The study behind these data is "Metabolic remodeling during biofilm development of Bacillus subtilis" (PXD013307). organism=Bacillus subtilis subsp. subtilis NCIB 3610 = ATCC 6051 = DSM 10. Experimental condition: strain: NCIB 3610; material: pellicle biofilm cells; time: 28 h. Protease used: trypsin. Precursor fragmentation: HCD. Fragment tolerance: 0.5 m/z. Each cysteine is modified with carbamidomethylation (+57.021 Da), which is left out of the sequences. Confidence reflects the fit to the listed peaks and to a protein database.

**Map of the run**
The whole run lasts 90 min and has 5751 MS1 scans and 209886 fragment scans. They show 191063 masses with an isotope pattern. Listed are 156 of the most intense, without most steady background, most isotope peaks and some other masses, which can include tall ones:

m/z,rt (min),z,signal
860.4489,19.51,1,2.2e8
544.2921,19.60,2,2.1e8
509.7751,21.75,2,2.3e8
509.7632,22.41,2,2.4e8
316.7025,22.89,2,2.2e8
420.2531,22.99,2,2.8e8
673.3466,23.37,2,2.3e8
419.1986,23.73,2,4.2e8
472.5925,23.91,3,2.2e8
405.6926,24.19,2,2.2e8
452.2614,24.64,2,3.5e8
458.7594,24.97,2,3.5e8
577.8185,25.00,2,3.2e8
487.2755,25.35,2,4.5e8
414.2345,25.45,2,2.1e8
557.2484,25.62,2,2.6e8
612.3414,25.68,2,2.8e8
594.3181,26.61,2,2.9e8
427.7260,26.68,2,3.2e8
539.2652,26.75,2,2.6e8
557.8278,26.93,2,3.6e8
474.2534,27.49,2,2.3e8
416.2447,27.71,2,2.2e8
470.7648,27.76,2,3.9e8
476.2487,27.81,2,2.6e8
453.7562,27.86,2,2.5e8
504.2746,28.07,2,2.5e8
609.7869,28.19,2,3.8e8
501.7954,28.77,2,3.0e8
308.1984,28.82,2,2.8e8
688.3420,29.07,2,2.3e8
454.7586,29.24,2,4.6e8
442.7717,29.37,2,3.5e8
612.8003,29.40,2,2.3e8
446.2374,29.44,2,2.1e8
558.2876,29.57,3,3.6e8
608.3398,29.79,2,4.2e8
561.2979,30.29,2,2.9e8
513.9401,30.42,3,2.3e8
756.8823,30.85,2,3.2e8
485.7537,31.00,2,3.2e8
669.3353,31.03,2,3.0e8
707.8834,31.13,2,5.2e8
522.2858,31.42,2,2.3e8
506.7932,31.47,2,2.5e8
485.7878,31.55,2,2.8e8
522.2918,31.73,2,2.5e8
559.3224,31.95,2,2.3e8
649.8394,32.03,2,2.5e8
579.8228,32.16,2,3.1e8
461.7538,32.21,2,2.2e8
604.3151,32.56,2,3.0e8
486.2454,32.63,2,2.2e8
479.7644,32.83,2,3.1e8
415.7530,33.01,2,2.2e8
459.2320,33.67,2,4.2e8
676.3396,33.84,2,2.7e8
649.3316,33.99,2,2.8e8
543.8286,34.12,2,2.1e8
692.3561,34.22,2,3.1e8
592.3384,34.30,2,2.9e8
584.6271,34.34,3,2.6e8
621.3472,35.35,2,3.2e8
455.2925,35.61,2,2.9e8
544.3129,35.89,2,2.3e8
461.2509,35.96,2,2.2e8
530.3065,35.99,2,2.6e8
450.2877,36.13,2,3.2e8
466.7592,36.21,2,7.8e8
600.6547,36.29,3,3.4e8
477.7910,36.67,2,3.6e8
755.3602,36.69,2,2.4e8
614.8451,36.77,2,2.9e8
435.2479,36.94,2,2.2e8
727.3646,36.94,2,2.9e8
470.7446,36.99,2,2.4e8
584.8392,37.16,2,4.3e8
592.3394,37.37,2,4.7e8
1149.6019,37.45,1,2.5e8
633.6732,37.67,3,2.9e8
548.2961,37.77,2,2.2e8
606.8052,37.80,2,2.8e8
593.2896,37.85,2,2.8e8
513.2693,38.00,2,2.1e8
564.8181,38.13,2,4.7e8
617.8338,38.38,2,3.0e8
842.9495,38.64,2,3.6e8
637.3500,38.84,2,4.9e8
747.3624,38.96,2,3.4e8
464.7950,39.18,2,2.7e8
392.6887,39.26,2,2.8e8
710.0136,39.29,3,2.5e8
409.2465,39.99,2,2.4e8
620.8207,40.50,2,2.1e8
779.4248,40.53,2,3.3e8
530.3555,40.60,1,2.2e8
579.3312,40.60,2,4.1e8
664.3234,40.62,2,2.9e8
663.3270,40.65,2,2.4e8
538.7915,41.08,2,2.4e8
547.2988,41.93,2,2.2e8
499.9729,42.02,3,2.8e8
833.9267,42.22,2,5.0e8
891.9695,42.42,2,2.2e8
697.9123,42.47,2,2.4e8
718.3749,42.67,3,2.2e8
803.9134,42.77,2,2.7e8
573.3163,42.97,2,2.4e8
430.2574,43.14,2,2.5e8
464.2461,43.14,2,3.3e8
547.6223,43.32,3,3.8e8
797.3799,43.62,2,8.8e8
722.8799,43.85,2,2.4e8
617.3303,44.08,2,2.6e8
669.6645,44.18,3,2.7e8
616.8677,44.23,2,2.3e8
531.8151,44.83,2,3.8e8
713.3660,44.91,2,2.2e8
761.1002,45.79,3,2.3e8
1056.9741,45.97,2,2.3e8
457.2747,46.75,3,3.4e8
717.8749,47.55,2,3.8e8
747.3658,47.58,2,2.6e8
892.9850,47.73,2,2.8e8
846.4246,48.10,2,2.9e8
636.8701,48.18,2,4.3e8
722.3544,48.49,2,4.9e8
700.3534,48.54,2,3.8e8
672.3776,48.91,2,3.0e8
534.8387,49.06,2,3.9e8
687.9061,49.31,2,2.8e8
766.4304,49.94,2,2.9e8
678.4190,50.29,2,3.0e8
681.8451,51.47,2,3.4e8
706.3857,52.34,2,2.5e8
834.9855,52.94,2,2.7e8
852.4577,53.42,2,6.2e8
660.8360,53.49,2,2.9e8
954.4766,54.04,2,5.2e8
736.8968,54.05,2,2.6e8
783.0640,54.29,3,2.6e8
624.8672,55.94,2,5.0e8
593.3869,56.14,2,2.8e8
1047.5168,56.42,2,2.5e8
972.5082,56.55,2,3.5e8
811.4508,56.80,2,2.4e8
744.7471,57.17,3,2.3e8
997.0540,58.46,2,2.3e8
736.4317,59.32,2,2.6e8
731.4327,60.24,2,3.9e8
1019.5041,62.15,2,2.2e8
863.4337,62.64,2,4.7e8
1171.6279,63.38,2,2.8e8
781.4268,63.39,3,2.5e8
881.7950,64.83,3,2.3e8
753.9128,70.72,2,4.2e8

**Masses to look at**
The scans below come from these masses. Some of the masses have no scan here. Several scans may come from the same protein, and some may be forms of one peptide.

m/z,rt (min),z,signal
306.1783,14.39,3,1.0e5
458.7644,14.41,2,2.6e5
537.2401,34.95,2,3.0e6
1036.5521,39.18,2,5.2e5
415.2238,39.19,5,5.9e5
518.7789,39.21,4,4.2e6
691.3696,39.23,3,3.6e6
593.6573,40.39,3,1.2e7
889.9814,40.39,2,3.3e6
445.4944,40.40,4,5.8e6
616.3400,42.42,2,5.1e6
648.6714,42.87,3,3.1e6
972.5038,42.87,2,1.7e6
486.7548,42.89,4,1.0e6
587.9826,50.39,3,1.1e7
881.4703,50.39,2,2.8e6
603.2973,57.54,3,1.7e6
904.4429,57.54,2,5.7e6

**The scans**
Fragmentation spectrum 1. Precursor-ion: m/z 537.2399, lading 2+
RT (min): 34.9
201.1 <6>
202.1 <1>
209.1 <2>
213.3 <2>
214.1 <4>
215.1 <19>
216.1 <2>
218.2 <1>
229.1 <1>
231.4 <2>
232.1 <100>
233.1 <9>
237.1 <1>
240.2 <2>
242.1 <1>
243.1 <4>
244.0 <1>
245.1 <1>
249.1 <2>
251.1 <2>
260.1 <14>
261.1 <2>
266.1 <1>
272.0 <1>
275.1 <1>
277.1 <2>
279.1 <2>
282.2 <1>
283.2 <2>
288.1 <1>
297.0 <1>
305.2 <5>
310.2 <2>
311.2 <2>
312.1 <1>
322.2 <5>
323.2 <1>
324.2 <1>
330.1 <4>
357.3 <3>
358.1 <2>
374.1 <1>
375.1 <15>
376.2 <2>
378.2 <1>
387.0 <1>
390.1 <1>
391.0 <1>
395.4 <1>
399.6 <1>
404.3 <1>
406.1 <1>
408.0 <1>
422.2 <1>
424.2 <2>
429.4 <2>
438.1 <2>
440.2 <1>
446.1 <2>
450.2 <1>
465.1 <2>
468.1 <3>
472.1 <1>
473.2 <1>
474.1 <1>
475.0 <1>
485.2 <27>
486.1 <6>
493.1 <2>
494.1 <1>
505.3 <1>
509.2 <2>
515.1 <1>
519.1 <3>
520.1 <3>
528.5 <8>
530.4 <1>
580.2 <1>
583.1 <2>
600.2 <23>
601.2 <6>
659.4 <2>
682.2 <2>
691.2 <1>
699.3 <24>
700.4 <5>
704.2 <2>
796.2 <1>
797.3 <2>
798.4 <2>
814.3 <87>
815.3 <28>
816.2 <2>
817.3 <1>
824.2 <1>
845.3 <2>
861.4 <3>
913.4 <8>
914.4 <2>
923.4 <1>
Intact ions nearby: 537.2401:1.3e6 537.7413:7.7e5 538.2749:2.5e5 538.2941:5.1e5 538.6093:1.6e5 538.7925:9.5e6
Peak identities:
* 232.1 = a2
* 243.1 = b2-NH3
* 260.1 = b2
* 305.2 = y2-NH3
* 322.2 = y2
* 375.1 = b3
* 376.2 = b3 isotope
* 468.1 = y3-NH3
* 485.2 = y3
* 486.1 = y3 isotope
* 528.5 = prec-H2O 2+
* 600.2 = y4
* 601.2 = y4 isotope
* 699.3 = y5
* 700.4 = y5 isotope
* 797.3 = y6-NH3
* 814.3 = y6
* 815.3 = y6 isotope
* 913.4 = y7
* 914.4 = y7 isotope
Assignment: CVDVDYFR
Chance of being right: 99%
From: SPbeta prophage-derived glycosyltransferase SunS (sunS, O31986)

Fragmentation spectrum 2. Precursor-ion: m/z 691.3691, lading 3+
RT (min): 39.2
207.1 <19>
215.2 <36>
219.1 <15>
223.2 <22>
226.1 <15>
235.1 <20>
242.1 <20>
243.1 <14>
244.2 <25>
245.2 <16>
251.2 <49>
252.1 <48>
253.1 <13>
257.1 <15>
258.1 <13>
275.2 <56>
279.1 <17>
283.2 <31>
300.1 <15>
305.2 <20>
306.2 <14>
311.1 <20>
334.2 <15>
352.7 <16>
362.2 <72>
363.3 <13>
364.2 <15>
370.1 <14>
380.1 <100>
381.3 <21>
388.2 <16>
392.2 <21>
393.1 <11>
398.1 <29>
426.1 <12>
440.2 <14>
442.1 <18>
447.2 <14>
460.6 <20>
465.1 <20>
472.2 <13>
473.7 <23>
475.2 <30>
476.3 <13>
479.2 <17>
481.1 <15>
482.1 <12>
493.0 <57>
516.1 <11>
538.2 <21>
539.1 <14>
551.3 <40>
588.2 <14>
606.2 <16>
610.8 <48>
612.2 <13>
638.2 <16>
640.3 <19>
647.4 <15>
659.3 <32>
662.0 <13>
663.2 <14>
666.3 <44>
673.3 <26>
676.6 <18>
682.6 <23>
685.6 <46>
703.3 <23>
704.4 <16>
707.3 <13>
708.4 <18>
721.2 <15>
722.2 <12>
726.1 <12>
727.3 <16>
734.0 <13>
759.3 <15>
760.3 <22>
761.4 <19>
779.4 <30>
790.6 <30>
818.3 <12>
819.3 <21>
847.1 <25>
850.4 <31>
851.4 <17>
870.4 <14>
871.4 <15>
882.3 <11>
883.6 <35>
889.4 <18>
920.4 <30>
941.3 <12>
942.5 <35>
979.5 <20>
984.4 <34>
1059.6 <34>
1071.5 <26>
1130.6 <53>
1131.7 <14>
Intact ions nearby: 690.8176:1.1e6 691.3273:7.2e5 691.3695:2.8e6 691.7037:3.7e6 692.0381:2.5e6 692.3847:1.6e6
Peak identities:
* 215.2 = a2
* 257.1 = y2-H2O
* 275.2 = y2
* 380.1 = b3
* 381.3 = b3 isotope
* 388.2 = y3
* 475.2 = b4-H2O
* 476.3 = b4-H2O isotope
* 551.3 = y4
* 606.2 = b5
* 610.8 = y15 3+
* 647.4 = b11 2+
* 666.3 = y5
* 676.6 = y11 2+
* 685.6 = prec-H2O 3+
* 703.3 = b6-H2O
* 734.0 = y12 2+
* 779.4 = y6
* 790.6 = y13 2+
* 847.1 = y14 2+
* 850.4 = y7
* 851.4 = y7 isotope
* 979.5 = y8
Assignment: ELHLLDKDEEAIDYLKK
Chance of being right: 99%
From: SPbeta prophage-derived glycosyltransferase SunS (sunS, O31986)

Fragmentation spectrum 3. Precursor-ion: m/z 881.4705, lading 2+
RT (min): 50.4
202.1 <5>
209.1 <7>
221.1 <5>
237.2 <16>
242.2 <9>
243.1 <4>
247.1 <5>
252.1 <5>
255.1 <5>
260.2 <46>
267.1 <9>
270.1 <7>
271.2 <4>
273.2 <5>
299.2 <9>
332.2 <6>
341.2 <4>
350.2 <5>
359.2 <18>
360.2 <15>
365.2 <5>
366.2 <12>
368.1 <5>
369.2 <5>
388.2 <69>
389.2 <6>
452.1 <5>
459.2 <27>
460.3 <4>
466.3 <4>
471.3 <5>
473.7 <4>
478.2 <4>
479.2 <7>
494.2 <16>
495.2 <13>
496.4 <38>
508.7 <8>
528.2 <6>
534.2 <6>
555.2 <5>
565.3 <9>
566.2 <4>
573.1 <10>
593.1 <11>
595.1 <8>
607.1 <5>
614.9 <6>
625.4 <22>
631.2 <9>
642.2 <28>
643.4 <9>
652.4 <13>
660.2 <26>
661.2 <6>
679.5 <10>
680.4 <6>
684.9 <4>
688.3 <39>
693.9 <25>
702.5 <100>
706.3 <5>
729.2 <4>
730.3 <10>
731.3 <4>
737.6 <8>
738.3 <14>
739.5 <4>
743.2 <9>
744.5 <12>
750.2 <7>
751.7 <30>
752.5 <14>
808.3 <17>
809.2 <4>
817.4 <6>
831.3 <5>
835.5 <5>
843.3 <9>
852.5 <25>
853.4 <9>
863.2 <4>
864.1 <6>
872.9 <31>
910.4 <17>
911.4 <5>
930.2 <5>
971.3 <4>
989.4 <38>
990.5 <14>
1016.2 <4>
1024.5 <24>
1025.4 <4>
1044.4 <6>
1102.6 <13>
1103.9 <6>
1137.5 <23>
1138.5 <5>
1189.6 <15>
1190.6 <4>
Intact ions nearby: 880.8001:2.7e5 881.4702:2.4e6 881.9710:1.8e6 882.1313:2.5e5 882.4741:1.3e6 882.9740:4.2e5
Peak identities:
* 242.2 = y2-H2O
* 247.1 = a2
* 260.2 = y2
* 341.2 = y3-H2O
* 359.2 = y3
* 388.2 = b3
* 389.2 = b3 isotope
* 459.2 = b4
* 460.3 = b4 isotope
* 479.2 = y4-NH3
* 496.4 = y4
* 555.2 = b5-H2O
* 573.1 = b5
* 625.4 = y5
* 642.2 = b6-H2O
* 643.4 = b6-H2O isotope
* 652.4 = y11 2+
* 660.2 = b6
* 661.2 = b6 isotope
* 688.3 = y12 2+
* 702.5 = b12 2+
* 738.3 = y6
* 739.5 = y6 isotope
* 744.5 = y13 2+
* 751.7 = b13 2+
* 835.5 = y7-NH3
* 852.5 = y7
* 853.4 = y7 isotope
* 910.4 = b8
* 911.4 = b8 isotope
* 989.4 = y8
* 990.5 = y8 isotope
* 1024.5 = b9
* 1025.4 = b9 isotope
* 1102.6 = y9
* 1137.5 = b10
* 1138.5 = b10 isotope
* 1189.6 = y10
* 1190.6 = y10 isotope
Assignment: [Gln->pyro-Glu]-QYLANSLHNIEHVLK
Chance of being right: 99%
From: SPbeta prophage-derived glycosyltransferase SunS (sunS, O31986)

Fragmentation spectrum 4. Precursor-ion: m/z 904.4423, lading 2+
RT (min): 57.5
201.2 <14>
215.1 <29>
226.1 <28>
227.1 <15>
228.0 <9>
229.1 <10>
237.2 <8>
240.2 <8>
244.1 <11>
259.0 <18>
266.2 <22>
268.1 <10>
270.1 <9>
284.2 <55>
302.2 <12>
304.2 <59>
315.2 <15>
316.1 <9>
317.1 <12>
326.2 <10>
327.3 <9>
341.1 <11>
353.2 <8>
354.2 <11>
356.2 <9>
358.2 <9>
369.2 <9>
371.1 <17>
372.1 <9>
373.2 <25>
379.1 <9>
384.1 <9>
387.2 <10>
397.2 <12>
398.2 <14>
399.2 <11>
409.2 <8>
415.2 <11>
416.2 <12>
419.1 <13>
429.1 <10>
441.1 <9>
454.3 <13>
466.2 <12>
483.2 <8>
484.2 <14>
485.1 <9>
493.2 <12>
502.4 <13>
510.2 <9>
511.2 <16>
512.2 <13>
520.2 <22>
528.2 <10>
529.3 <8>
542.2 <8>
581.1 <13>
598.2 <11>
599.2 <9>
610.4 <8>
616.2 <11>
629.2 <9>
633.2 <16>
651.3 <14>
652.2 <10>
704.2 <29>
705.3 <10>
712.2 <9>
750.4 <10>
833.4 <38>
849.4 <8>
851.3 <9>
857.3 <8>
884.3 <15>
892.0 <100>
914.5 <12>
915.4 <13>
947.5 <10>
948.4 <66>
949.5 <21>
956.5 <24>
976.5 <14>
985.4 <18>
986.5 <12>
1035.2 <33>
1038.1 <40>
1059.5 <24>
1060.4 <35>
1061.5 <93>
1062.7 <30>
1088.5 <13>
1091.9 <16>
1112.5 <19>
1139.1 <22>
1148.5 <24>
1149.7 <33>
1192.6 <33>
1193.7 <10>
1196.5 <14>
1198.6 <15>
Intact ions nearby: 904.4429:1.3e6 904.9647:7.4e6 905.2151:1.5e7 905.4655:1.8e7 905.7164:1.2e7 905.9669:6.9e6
Peak identities:
* 215.1 = b2
* 284.2 = b3-H2O
* 302.2 = b3
* 304.2 = y2
* 397.2 = b4-H2O
* 415.2 = b4
* 419.1 = y3
* 484.2 = b5-H2O
* 502.4 = b5
* 520.2 = y4
* 598.2 = b6-H2O
* 616.2 = b6 or y5-NH3
* 633.2 = y5
* 704.2 = y6
* 705.3 = y6 isotope
* 833.4 = y7
* 948.4 = y8
* 949.5 = y8 isotope
* 1061.5 = y9
* 1062.7 = y9 isotope
* 1192.6 = y10
* 1193.7 = y10 isotope
Assignment: LTSLSNMIDEALTDER
Chance of being right: 99%
From: SPbeta prophage-derived glycosyltransferase SunS (sunS, O31986)

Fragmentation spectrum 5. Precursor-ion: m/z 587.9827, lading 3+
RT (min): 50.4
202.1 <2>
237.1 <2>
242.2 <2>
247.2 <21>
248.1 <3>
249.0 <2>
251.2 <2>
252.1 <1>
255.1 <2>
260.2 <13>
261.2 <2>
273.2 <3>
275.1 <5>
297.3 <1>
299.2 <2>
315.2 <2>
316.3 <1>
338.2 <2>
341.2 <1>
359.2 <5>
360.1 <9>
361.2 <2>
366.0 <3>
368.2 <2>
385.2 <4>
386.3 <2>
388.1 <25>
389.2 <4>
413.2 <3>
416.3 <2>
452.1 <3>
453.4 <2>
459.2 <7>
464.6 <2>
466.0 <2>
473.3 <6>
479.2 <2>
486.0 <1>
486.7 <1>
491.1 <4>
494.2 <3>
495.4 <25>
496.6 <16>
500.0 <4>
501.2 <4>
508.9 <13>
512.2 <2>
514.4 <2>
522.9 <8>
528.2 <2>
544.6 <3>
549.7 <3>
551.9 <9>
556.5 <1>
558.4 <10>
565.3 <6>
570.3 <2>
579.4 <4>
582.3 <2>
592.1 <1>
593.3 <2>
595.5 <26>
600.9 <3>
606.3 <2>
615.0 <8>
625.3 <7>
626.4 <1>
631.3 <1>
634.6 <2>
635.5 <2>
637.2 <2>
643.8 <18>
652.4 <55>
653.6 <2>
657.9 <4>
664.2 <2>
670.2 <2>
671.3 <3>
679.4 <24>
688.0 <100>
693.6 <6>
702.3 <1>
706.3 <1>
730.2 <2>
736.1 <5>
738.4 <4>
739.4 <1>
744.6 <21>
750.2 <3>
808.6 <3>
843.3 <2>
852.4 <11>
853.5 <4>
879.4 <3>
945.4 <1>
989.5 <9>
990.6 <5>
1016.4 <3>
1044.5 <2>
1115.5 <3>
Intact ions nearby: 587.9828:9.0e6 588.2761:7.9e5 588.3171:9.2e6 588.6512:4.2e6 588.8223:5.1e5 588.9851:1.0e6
Same neutral mass as scan 3, at another charge and at about the same time. Shared peaks include scan 3's y3, y5, y6, y7, y8, y11 2+, y12 2+ and y13 2+.
Peak identities:
* 242.2 = y2-H2O
* 260.2 = y2
* 275.1 = b2
* 359.2 = y3
* 360.1 = a3
* 388.1 = b3
* 389.2 = b3 isotope
* 459.2 = b4
* 495.4 = y8 2+
* 496.6 = y13 3+
* 551.9 = y9 2+
* 595.5 = y10 2+
* 625.3 = y5
* 626.4 = y5 isotope
* 643.8 = y11-NH3 2+ or y11-H2O 2+
* 652.4 = y11 2+
* 688.0 = y12 2+
* 738.4 = y6
* 739.4 = y6 isotope
* 744.6 = y13 2+
* 852.4 = y7
* 853.5 = y7 isotope
* 989.5 = y8
* 990.6 = y8 isotope
Assignment: [Gln->pyro-Glu]-QYLANSLHNIEHVLK
Chance of being right: 99%
From: SPbeta prophage-derived glycosyltransferase SunS (sunS, O31986)

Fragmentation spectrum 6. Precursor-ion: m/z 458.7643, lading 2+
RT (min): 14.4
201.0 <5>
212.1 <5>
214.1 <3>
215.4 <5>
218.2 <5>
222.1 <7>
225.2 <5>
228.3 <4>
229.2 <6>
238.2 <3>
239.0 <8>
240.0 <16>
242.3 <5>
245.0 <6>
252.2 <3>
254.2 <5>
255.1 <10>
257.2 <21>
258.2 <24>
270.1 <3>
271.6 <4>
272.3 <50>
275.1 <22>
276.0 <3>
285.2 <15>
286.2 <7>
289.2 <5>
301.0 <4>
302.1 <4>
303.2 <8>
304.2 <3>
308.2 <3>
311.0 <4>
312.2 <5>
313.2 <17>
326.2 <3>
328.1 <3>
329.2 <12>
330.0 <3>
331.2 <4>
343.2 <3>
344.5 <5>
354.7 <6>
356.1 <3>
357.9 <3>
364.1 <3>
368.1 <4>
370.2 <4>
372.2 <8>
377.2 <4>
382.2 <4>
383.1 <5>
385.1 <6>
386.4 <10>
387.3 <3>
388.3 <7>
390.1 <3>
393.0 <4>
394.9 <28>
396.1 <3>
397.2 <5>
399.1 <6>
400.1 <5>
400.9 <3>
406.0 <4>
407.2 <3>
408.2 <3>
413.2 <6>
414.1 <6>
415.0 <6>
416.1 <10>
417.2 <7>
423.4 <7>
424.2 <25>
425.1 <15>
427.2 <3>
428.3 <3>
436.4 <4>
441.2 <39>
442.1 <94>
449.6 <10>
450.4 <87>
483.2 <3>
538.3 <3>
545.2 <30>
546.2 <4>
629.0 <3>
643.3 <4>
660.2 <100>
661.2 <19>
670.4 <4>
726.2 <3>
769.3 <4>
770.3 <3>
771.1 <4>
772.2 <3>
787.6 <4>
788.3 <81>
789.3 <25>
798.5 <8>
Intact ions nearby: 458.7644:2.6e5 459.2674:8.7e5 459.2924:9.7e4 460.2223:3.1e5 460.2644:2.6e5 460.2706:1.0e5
Peak identities:
* 239.0 = b2-H2O
* 240.0 = b2-NH3
* 257.2 = b2
* 285.2 = y2-H2O
* 303.2 = y2
* 372.2 = b3
* 394.9 = y6 2+
* 416.1 = y3
* 449.6 = prec-H2O 2+
* 545.2 = y4
* 546.2 = y4 isotope
* 660.2 = y5
* 661.2 = y5 isotope
* 788.3 = y6
* 789.3 = y6 isotope
Assignment: KKDEIQR
Chance of being right: 95%
From: Uncharacterized membrane protein YnzI (ynzI, C0H415)

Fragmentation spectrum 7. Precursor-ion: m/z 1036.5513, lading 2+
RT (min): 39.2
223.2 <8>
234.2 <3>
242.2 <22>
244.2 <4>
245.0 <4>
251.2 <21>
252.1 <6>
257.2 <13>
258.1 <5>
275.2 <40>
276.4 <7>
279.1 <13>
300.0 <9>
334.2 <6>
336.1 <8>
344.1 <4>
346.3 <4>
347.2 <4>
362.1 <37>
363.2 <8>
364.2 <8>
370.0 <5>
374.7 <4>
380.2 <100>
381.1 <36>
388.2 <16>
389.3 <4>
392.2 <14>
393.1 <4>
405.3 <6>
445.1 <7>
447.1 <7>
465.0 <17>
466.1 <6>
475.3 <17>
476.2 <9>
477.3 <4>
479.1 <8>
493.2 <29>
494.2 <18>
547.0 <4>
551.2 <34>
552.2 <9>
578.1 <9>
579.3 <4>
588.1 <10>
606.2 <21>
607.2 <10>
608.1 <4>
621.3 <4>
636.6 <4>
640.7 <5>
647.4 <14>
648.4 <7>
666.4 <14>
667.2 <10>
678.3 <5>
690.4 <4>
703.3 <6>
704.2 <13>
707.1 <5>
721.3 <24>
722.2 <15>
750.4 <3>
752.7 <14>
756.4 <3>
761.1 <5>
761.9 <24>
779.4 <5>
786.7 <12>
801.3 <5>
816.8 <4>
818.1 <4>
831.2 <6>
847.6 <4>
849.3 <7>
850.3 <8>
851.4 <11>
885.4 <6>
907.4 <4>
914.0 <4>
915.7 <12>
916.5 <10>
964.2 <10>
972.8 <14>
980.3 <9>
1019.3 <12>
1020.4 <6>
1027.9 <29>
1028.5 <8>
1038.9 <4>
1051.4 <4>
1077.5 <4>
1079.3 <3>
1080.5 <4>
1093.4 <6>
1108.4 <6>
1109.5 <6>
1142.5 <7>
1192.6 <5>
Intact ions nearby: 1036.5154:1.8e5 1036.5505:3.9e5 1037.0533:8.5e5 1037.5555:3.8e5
The same neutral mass as scan 2, in a different charge state and at about the same time. Recurring here: that scan's b3, b5, b11 2+, y2, y3, y4, y5 and y6.
Peak identities:
* 257.2 = y2-H2O
* 275.2 = y2
* 362.1 = b3-H2O
* 363.2 = b3-H2O isotope
* 380.2 = b3
* 381.1 = b3 isotope
* 388.2 = y3
* 389.3 = y3 isotope
* 475.3 = b4-H2O
* 493.2 = b4
* 551.2 = y4
* 552.2 = y4 isotope
* 578.1 = a5
* 606.2 = b5
* 607.2 = b5 isotope
* 647.4 = b11 2+
* 666.4 = y5
* 703.3 = b6-H2O
* 721.3 = b6
* 779.4 = y6
* 849.3 = b7
* 915.7 = y15 2+
* 1093.4 = b9
* 1108.4 = y9
Assignment: ELHLLDKDEEAIDYLKK
Chance of being right: 99%
From: SPbeta prophage-derived glycosyltransferase SunS (sunS, O31986)

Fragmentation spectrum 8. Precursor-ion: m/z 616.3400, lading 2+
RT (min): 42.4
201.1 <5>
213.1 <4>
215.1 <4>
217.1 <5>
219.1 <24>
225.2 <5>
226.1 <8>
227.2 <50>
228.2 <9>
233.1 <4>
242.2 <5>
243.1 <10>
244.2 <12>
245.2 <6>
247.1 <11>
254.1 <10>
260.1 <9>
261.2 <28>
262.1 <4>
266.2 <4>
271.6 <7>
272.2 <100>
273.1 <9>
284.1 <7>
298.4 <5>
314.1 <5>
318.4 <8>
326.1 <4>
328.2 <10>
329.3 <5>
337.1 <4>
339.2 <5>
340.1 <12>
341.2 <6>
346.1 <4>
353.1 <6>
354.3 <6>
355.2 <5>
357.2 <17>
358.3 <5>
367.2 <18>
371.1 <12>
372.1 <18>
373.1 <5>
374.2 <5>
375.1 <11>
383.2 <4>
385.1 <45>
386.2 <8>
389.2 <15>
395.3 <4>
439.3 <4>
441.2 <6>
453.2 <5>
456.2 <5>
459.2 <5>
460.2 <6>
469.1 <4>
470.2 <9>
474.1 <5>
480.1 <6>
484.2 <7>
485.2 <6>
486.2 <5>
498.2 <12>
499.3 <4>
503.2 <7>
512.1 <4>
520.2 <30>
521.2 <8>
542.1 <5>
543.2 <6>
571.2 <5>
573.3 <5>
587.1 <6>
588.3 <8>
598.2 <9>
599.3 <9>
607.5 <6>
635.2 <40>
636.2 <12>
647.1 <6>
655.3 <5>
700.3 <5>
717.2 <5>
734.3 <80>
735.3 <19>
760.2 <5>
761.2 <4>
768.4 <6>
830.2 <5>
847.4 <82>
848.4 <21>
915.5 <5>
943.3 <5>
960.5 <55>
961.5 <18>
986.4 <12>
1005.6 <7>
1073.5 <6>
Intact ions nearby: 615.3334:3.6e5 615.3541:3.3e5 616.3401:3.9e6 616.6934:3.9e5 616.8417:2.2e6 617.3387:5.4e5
Peak identities:
* 243.1 = y2-H2O
* 244.2 = a3
* 254.1 = b3-H2O
* 261.2 = y2
* 272.2 = b3
* 357.2 = a4
* 367.2 = b4-H2O
* 371.1 = y3-H2O
* 372.1 = y3-NH3
* 373.1 = y3-NH3 isotope
* 385.1 = b4
* 386.2 = b4 isotope
* 389.2 = y3
* 498.2 = b5
* 499.3 = b5 isotope
* 503.2 = y4-NH3
* 520.2 = y4
* 521.2 = y4 isotope
* 635.2 = y5
* 636.2 = y5 isotope
* 734.3 = y6
* 735.3 = y6 isotope
* 847.4 = y7
* 848.4 = y7 isotope
* 960.5 = y8
* 961.5 = y8 isotope
* 1073.5 = y9
Assignment: SAILLVDMQNK
Chance of being right: 99%
From: SPbeta prophage-derived glycosyltransferase SunS (sunS, O31986)

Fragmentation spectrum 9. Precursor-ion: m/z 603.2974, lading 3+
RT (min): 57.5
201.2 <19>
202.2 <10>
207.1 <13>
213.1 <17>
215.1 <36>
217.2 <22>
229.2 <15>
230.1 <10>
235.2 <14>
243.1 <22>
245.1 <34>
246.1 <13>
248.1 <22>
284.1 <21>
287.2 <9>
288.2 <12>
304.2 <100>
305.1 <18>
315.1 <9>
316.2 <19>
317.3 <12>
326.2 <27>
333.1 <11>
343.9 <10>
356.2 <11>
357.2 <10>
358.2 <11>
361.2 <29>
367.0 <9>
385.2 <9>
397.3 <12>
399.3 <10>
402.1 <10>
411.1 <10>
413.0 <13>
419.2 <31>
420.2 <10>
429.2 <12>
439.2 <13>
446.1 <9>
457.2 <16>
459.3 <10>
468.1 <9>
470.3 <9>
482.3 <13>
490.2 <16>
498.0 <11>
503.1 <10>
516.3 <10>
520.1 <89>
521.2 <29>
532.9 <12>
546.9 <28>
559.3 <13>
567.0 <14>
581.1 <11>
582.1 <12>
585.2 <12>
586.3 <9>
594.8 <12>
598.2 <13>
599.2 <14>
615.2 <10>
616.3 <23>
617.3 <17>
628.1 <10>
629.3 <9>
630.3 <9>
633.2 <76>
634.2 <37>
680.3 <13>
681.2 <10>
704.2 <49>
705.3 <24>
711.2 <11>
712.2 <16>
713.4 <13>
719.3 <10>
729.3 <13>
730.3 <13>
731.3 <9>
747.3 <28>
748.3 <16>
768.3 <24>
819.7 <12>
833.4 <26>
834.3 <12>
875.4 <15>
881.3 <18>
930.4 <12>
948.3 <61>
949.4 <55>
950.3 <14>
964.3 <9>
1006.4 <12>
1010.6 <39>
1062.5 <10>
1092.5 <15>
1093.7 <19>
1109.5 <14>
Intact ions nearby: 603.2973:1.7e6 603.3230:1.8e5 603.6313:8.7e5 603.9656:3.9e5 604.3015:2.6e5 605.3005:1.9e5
The same neutral mass as scan 4, at another charge and at about the same time. The peaks in common include that scan's b2, y2, y3, y4, y5, y6, y7 and y8.
Peak identities:
* 215.1 = b2
* 284.1 = b3-H2O
* 304.2 = y2
* 402.1 = y3-NH3
* 419.2 = y3
* 420.2 = y3 isotope
* 503.1 = y4-NH3
* 520.1 = y4
* 521.2 = y4 isotope
* 599.2 = b6-NH3
* 615.2 = y5-H2O
* 616.3 = b6
* 633.2 = y5
* 634.2 = y5 isotope
* 704.2 = y6
* 705.3 = y6 isotope
* 729.3 = b7-H2O
* 730.3 = b7-NH3
* 747.3 = b7
* 748.3 = b7 isotope
* 833.4 = y7
* 834.3 = y7 isotope
* 948.3 = y8
Assignment: LTSLSNMIDEALTDER
Chance of being right: 99%
From: SPbeta prophage-derived glycosyltransferase SunS (sunS, O31986)

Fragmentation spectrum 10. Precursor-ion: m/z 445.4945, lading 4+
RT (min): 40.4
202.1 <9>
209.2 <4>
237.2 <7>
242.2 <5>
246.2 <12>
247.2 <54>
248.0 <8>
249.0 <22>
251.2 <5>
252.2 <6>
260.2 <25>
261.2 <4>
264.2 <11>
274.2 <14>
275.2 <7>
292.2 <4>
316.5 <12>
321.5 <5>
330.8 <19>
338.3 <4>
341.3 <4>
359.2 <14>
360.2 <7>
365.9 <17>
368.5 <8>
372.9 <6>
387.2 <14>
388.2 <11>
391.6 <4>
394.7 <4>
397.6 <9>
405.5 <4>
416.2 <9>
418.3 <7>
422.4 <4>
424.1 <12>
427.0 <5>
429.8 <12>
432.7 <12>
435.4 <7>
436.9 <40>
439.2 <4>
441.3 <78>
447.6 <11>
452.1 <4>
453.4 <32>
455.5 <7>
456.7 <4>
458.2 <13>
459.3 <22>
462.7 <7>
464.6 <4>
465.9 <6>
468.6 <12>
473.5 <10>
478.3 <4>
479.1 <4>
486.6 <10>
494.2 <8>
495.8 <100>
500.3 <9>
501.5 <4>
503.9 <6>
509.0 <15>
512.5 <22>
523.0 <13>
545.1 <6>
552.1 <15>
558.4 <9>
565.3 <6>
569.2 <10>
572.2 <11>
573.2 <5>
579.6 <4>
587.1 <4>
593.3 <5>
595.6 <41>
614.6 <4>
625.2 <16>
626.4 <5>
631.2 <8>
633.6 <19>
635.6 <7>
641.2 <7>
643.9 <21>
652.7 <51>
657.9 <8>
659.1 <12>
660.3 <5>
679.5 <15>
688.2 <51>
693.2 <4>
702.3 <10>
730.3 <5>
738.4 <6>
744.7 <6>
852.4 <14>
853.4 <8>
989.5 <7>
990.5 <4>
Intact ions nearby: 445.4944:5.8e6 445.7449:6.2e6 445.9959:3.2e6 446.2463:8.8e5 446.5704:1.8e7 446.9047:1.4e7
Against scan 3, this peptide measures about 17.02 Da heavier. Shared peaks include scan 3's y2, y3, y5, y6, y7, y8, y11 2+ and y12 2+.
Peak identities:
* 260.2 = y2
* 359.2 = y3
* 441.3 = prec-H2O 4+
* 458.2 = b4-H2O
* 552.1 = y9 2+
* 572.2 = b5-H2O
* 595.6 = y10 2+
* 625.2 = y5
* 652.7 = y11 2+
* 659.1 = b6-H2O
* 688.2 = y12 2+
* 738.4 = y6
* 852.4 = y7
* 853.4 = y7 isotope
* 989.5 = y8
* 990.5 = y8 isotope
Assignment: QYLANSLHNIEHVLK
Chance of being right: 99%
From: SPbeta prophage-derived glycosyltransferase SunS (sunS, O31986)

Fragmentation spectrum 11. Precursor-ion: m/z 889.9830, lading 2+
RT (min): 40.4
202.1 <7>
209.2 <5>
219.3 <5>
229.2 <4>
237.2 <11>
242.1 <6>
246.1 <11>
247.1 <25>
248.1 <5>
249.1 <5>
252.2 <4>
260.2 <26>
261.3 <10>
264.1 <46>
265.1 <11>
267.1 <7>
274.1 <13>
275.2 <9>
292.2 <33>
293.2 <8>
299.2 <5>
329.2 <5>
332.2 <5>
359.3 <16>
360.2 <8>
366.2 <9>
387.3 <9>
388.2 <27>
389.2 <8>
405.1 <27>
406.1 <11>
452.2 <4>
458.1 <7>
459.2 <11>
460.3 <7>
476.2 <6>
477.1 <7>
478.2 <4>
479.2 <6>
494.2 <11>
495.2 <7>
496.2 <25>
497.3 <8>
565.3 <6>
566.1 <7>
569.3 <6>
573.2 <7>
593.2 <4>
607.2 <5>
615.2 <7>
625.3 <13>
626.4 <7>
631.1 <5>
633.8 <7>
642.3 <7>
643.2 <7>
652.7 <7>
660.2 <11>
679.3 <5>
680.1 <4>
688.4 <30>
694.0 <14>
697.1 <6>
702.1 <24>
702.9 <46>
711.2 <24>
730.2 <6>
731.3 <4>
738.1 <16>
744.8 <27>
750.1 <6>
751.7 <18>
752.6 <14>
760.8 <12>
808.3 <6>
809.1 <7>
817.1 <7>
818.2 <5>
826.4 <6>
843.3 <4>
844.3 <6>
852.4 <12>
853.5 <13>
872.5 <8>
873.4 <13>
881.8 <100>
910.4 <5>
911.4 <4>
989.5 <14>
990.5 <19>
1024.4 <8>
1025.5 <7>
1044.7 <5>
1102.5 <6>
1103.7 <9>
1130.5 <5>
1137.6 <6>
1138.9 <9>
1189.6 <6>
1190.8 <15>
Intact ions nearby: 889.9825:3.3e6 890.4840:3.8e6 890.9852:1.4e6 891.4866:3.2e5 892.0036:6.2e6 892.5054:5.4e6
The same neutral mass as scan 10, at another charge and at about the same time. Shared peaks include that scan's y2, y3, y5, y7 and y8.
Peak identities:
* 242.1 = y2-H2O
* 260.2 = y2
* 264.1 = a2
* 274.1 = b2-H2O
* 292.2 = b2
* 359.3 = y3
* 387.3 = b3-H2O
* 388.2 = b3-NH3
* 389.2 = b3-NH3 isotope
* 405.1 = b3
* 458.1 = b4-H2O
* 459.2 = b4-NH3
* 476.2 = b4
* 479.2 = y4-NH3
* 496.2 = y4
* 497.3 = y4 isotope
* 573.2 = b5-NH3
* 625.3 = y5
* 660.2 = b6-NH3
* 852.4 = y7
* 881.8 = prec-NH3 2+
* 910.4 = b8-NH3
* 989.5 = y8
* 1024.4 = b9-NH3
* 1102.5 = y9
* 1137.6 = b10-NH3
* 1189.6 = y10
Assignment: QYLANSLHNIEHVLK
Chance of being right: 99%
From: SPbeta prophage-derived glycosyltransferase SunS (sunS, O31986)

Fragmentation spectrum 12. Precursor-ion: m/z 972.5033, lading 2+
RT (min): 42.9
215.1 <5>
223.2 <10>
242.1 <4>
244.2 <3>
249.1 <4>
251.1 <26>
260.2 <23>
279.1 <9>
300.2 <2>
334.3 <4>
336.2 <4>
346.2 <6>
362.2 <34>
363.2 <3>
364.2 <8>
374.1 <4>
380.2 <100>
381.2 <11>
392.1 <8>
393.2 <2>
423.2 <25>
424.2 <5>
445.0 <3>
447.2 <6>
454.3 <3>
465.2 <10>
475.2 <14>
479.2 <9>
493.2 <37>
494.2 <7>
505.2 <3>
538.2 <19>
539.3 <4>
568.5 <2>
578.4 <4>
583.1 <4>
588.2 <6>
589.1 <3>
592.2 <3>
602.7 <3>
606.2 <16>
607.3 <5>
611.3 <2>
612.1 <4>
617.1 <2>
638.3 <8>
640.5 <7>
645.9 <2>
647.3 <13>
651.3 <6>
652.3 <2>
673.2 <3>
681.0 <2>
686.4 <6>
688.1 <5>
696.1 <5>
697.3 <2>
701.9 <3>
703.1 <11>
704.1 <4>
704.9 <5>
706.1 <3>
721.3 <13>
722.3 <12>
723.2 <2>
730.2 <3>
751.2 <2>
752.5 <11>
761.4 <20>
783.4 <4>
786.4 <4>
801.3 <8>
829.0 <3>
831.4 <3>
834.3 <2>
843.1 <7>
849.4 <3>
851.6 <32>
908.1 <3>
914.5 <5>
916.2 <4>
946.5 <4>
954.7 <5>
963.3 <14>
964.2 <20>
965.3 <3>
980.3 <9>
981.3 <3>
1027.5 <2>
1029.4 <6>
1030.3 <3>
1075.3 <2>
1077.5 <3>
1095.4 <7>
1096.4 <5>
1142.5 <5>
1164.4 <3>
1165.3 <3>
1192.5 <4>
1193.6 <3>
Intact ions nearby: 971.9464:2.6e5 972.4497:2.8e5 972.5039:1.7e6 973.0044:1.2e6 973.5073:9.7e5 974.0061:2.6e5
Against scan 2, this peptide measures about 128.09 Da lighter. The peaks in common include scan 2's b3, b5 and b11 2+. Shifted by that mass: that scan's y3 to 260.2 (y2 here), y4 to 423.2 (y3 here), y5 to 538.2 (y4 here), y6 to 651.3 (y5 here).
Peak identities:
* 215.1 = a2
* 242.1 = y2-H2O
* 260.2 = y2
* 362.2 = b3-H2O
* 363.2 = b3-H2O isotope
* 380.2 = b3
* 381.2 = b3 isotope
* 423.2 = y3
* 424.2 = y3 isotope
* 465.2 = a4
* 475.2 = b4-H2O
* 493.2 = b4
* 494.2 = b4 isotope
* 538.2 = y4
* 539.3 = y4 isotope
* 578.4 = a5
* 606.2 = b5
* 607.3 = b5 isotope
* 647.3 = b11 2+
* 651.3 = y5
* 652.3 = y5 isotope
* 721.3 = b6
* 761.4 = b13 2+
* 831.4 = b7-H2O
* 849.4 = b7
* 851.6 = y14 2+ or y7
* 946.5 = b8-H2O
* 980.3 = y8
* 981.3 = y8 isotope
* 1077.5 = y9-H2O
* 1095.4 = y9
* 1096.4 = y9 isotope
Assignment: ELHLLDKDEEAIDYLK
Chance of being right: 99%
From: SPbeta prophage-derived glycosyltransferase SunS (sunS, O31986)

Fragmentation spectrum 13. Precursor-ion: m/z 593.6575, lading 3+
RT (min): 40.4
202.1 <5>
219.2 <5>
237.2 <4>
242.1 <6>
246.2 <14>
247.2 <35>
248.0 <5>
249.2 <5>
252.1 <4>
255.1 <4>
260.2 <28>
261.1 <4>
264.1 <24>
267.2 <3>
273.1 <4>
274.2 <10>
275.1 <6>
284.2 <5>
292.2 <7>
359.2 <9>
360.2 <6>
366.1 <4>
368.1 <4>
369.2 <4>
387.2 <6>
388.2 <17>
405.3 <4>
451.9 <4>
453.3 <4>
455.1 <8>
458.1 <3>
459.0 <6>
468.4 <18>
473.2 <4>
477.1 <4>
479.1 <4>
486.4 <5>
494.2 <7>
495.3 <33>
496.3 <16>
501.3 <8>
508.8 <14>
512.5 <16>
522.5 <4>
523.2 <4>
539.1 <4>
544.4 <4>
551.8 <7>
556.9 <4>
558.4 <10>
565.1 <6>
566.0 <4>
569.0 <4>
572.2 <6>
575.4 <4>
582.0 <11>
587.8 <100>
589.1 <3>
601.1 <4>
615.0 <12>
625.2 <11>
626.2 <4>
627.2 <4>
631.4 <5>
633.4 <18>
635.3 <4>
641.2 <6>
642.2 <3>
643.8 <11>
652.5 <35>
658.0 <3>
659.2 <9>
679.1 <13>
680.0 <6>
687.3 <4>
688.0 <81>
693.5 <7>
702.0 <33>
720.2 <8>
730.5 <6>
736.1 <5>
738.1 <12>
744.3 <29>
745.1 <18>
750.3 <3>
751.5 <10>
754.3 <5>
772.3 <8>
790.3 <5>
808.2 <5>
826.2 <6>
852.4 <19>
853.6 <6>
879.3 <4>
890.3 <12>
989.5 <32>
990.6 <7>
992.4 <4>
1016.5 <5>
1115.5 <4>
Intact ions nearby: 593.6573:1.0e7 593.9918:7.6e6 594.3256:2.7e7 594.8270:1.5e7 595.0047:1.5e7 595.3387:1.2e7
The same neutral mass as scan 11, at another charge and at about the same time. The peaks in common include scan 11's b2, b3, y2, y3, y5, y7 and y8.
Peak identities:
* 260.2 = y2
* 264.1 = a2
* 274.2 = b2-H2O
* 292.2 = b2
* 359.2 = y3
* 388.2 = b3-NH3
* 405.3 = b3
* 495.3 = y8 2+
* 587.8 = prec-H2O 3+
* 625.2 = y5
* 626.2 = y5 isotope
* 633.4 = b11-H2O 2+
* 643.8 = y11-NH3 2+ or y11-H2O 2+
* 652.5 = y11 2+
* 659.2 = b6-H2O
* 688.0 = y12 2+
* 702.0 = b12-H2O 2+
* 738.1 = y6
* 744.3 = y13 2+
* 751.5 = b13-H2O 2+
* 790.3 = b7
* 852.4 = y7
* 853.6 = y7 isotope
* 989.5 = y8
* 990.6 = y8 isotope
Assignment: QYLANSLHNIEHVLK
Chance of being right: 99%
From: SPbeta prophage-derived glycosyltransferase SunS (sunS, O31986)

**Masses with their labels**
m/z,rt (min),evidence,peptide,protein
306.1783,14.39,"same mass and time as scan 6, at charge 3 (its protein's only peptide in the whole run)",KKDEIQR,ynzI (rests on one peptide)
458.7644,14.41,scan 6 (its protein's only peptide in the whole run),KKDEIQR,ynzI (rests on one peptide)
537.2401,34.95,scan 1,CVDVDYFR,sunS
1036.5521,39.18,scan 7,ELHLLDKDEEAIDYLKK,sunS
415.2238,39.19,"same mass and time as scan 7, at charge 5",ELHLLDKDEEAIDYLKK,sunS
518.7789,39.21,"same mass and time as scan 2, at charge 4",ELHLLDKDEEAIDYLKK,sunS
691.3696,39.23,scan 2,ELHLLDKDEEAIDYLKK,sunS
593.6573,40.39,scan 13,QYLANSLHNIEHVLK,sunS
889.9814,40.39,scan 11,QYLANSLHNIEHVLK,sunS
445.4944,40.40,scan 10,QYLANSLHNIEHVLK,sunS
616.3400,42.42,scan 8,SAILLVDMQNK,sunS
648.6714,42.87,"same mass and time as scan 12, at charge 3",ELHLLDKDEEAIDYLK,sunS
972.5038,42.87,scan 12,ELHLLDKDEEAIDYLK,sunS
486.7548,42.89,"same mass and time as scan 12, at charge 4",ELHLLDKDEEAIDYLK,sunS
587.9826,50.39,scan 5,[Gln->pyro-Glu]-QYLANSLHNIEHVLK,sunS
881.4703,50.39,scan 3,[Gln->pyro-Glu]-QYLANSLHNIEHVLK,sunS
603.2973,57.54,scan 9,LTSLSNMIDEALTDER,sunS
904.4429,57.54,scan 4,LTSLSNMIDEALTDER,sunS

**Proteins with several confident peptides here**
- Scans 1, 2, 3, 4, 5, 7, 8, 9, 10, 11, 12 and 13: 6 peptides of SPbeta prophage-derived glycosyltransferase SunS (sunS, O31986). These scans cover residues 260-276, 324-358 and 404-418 of its 422 residues.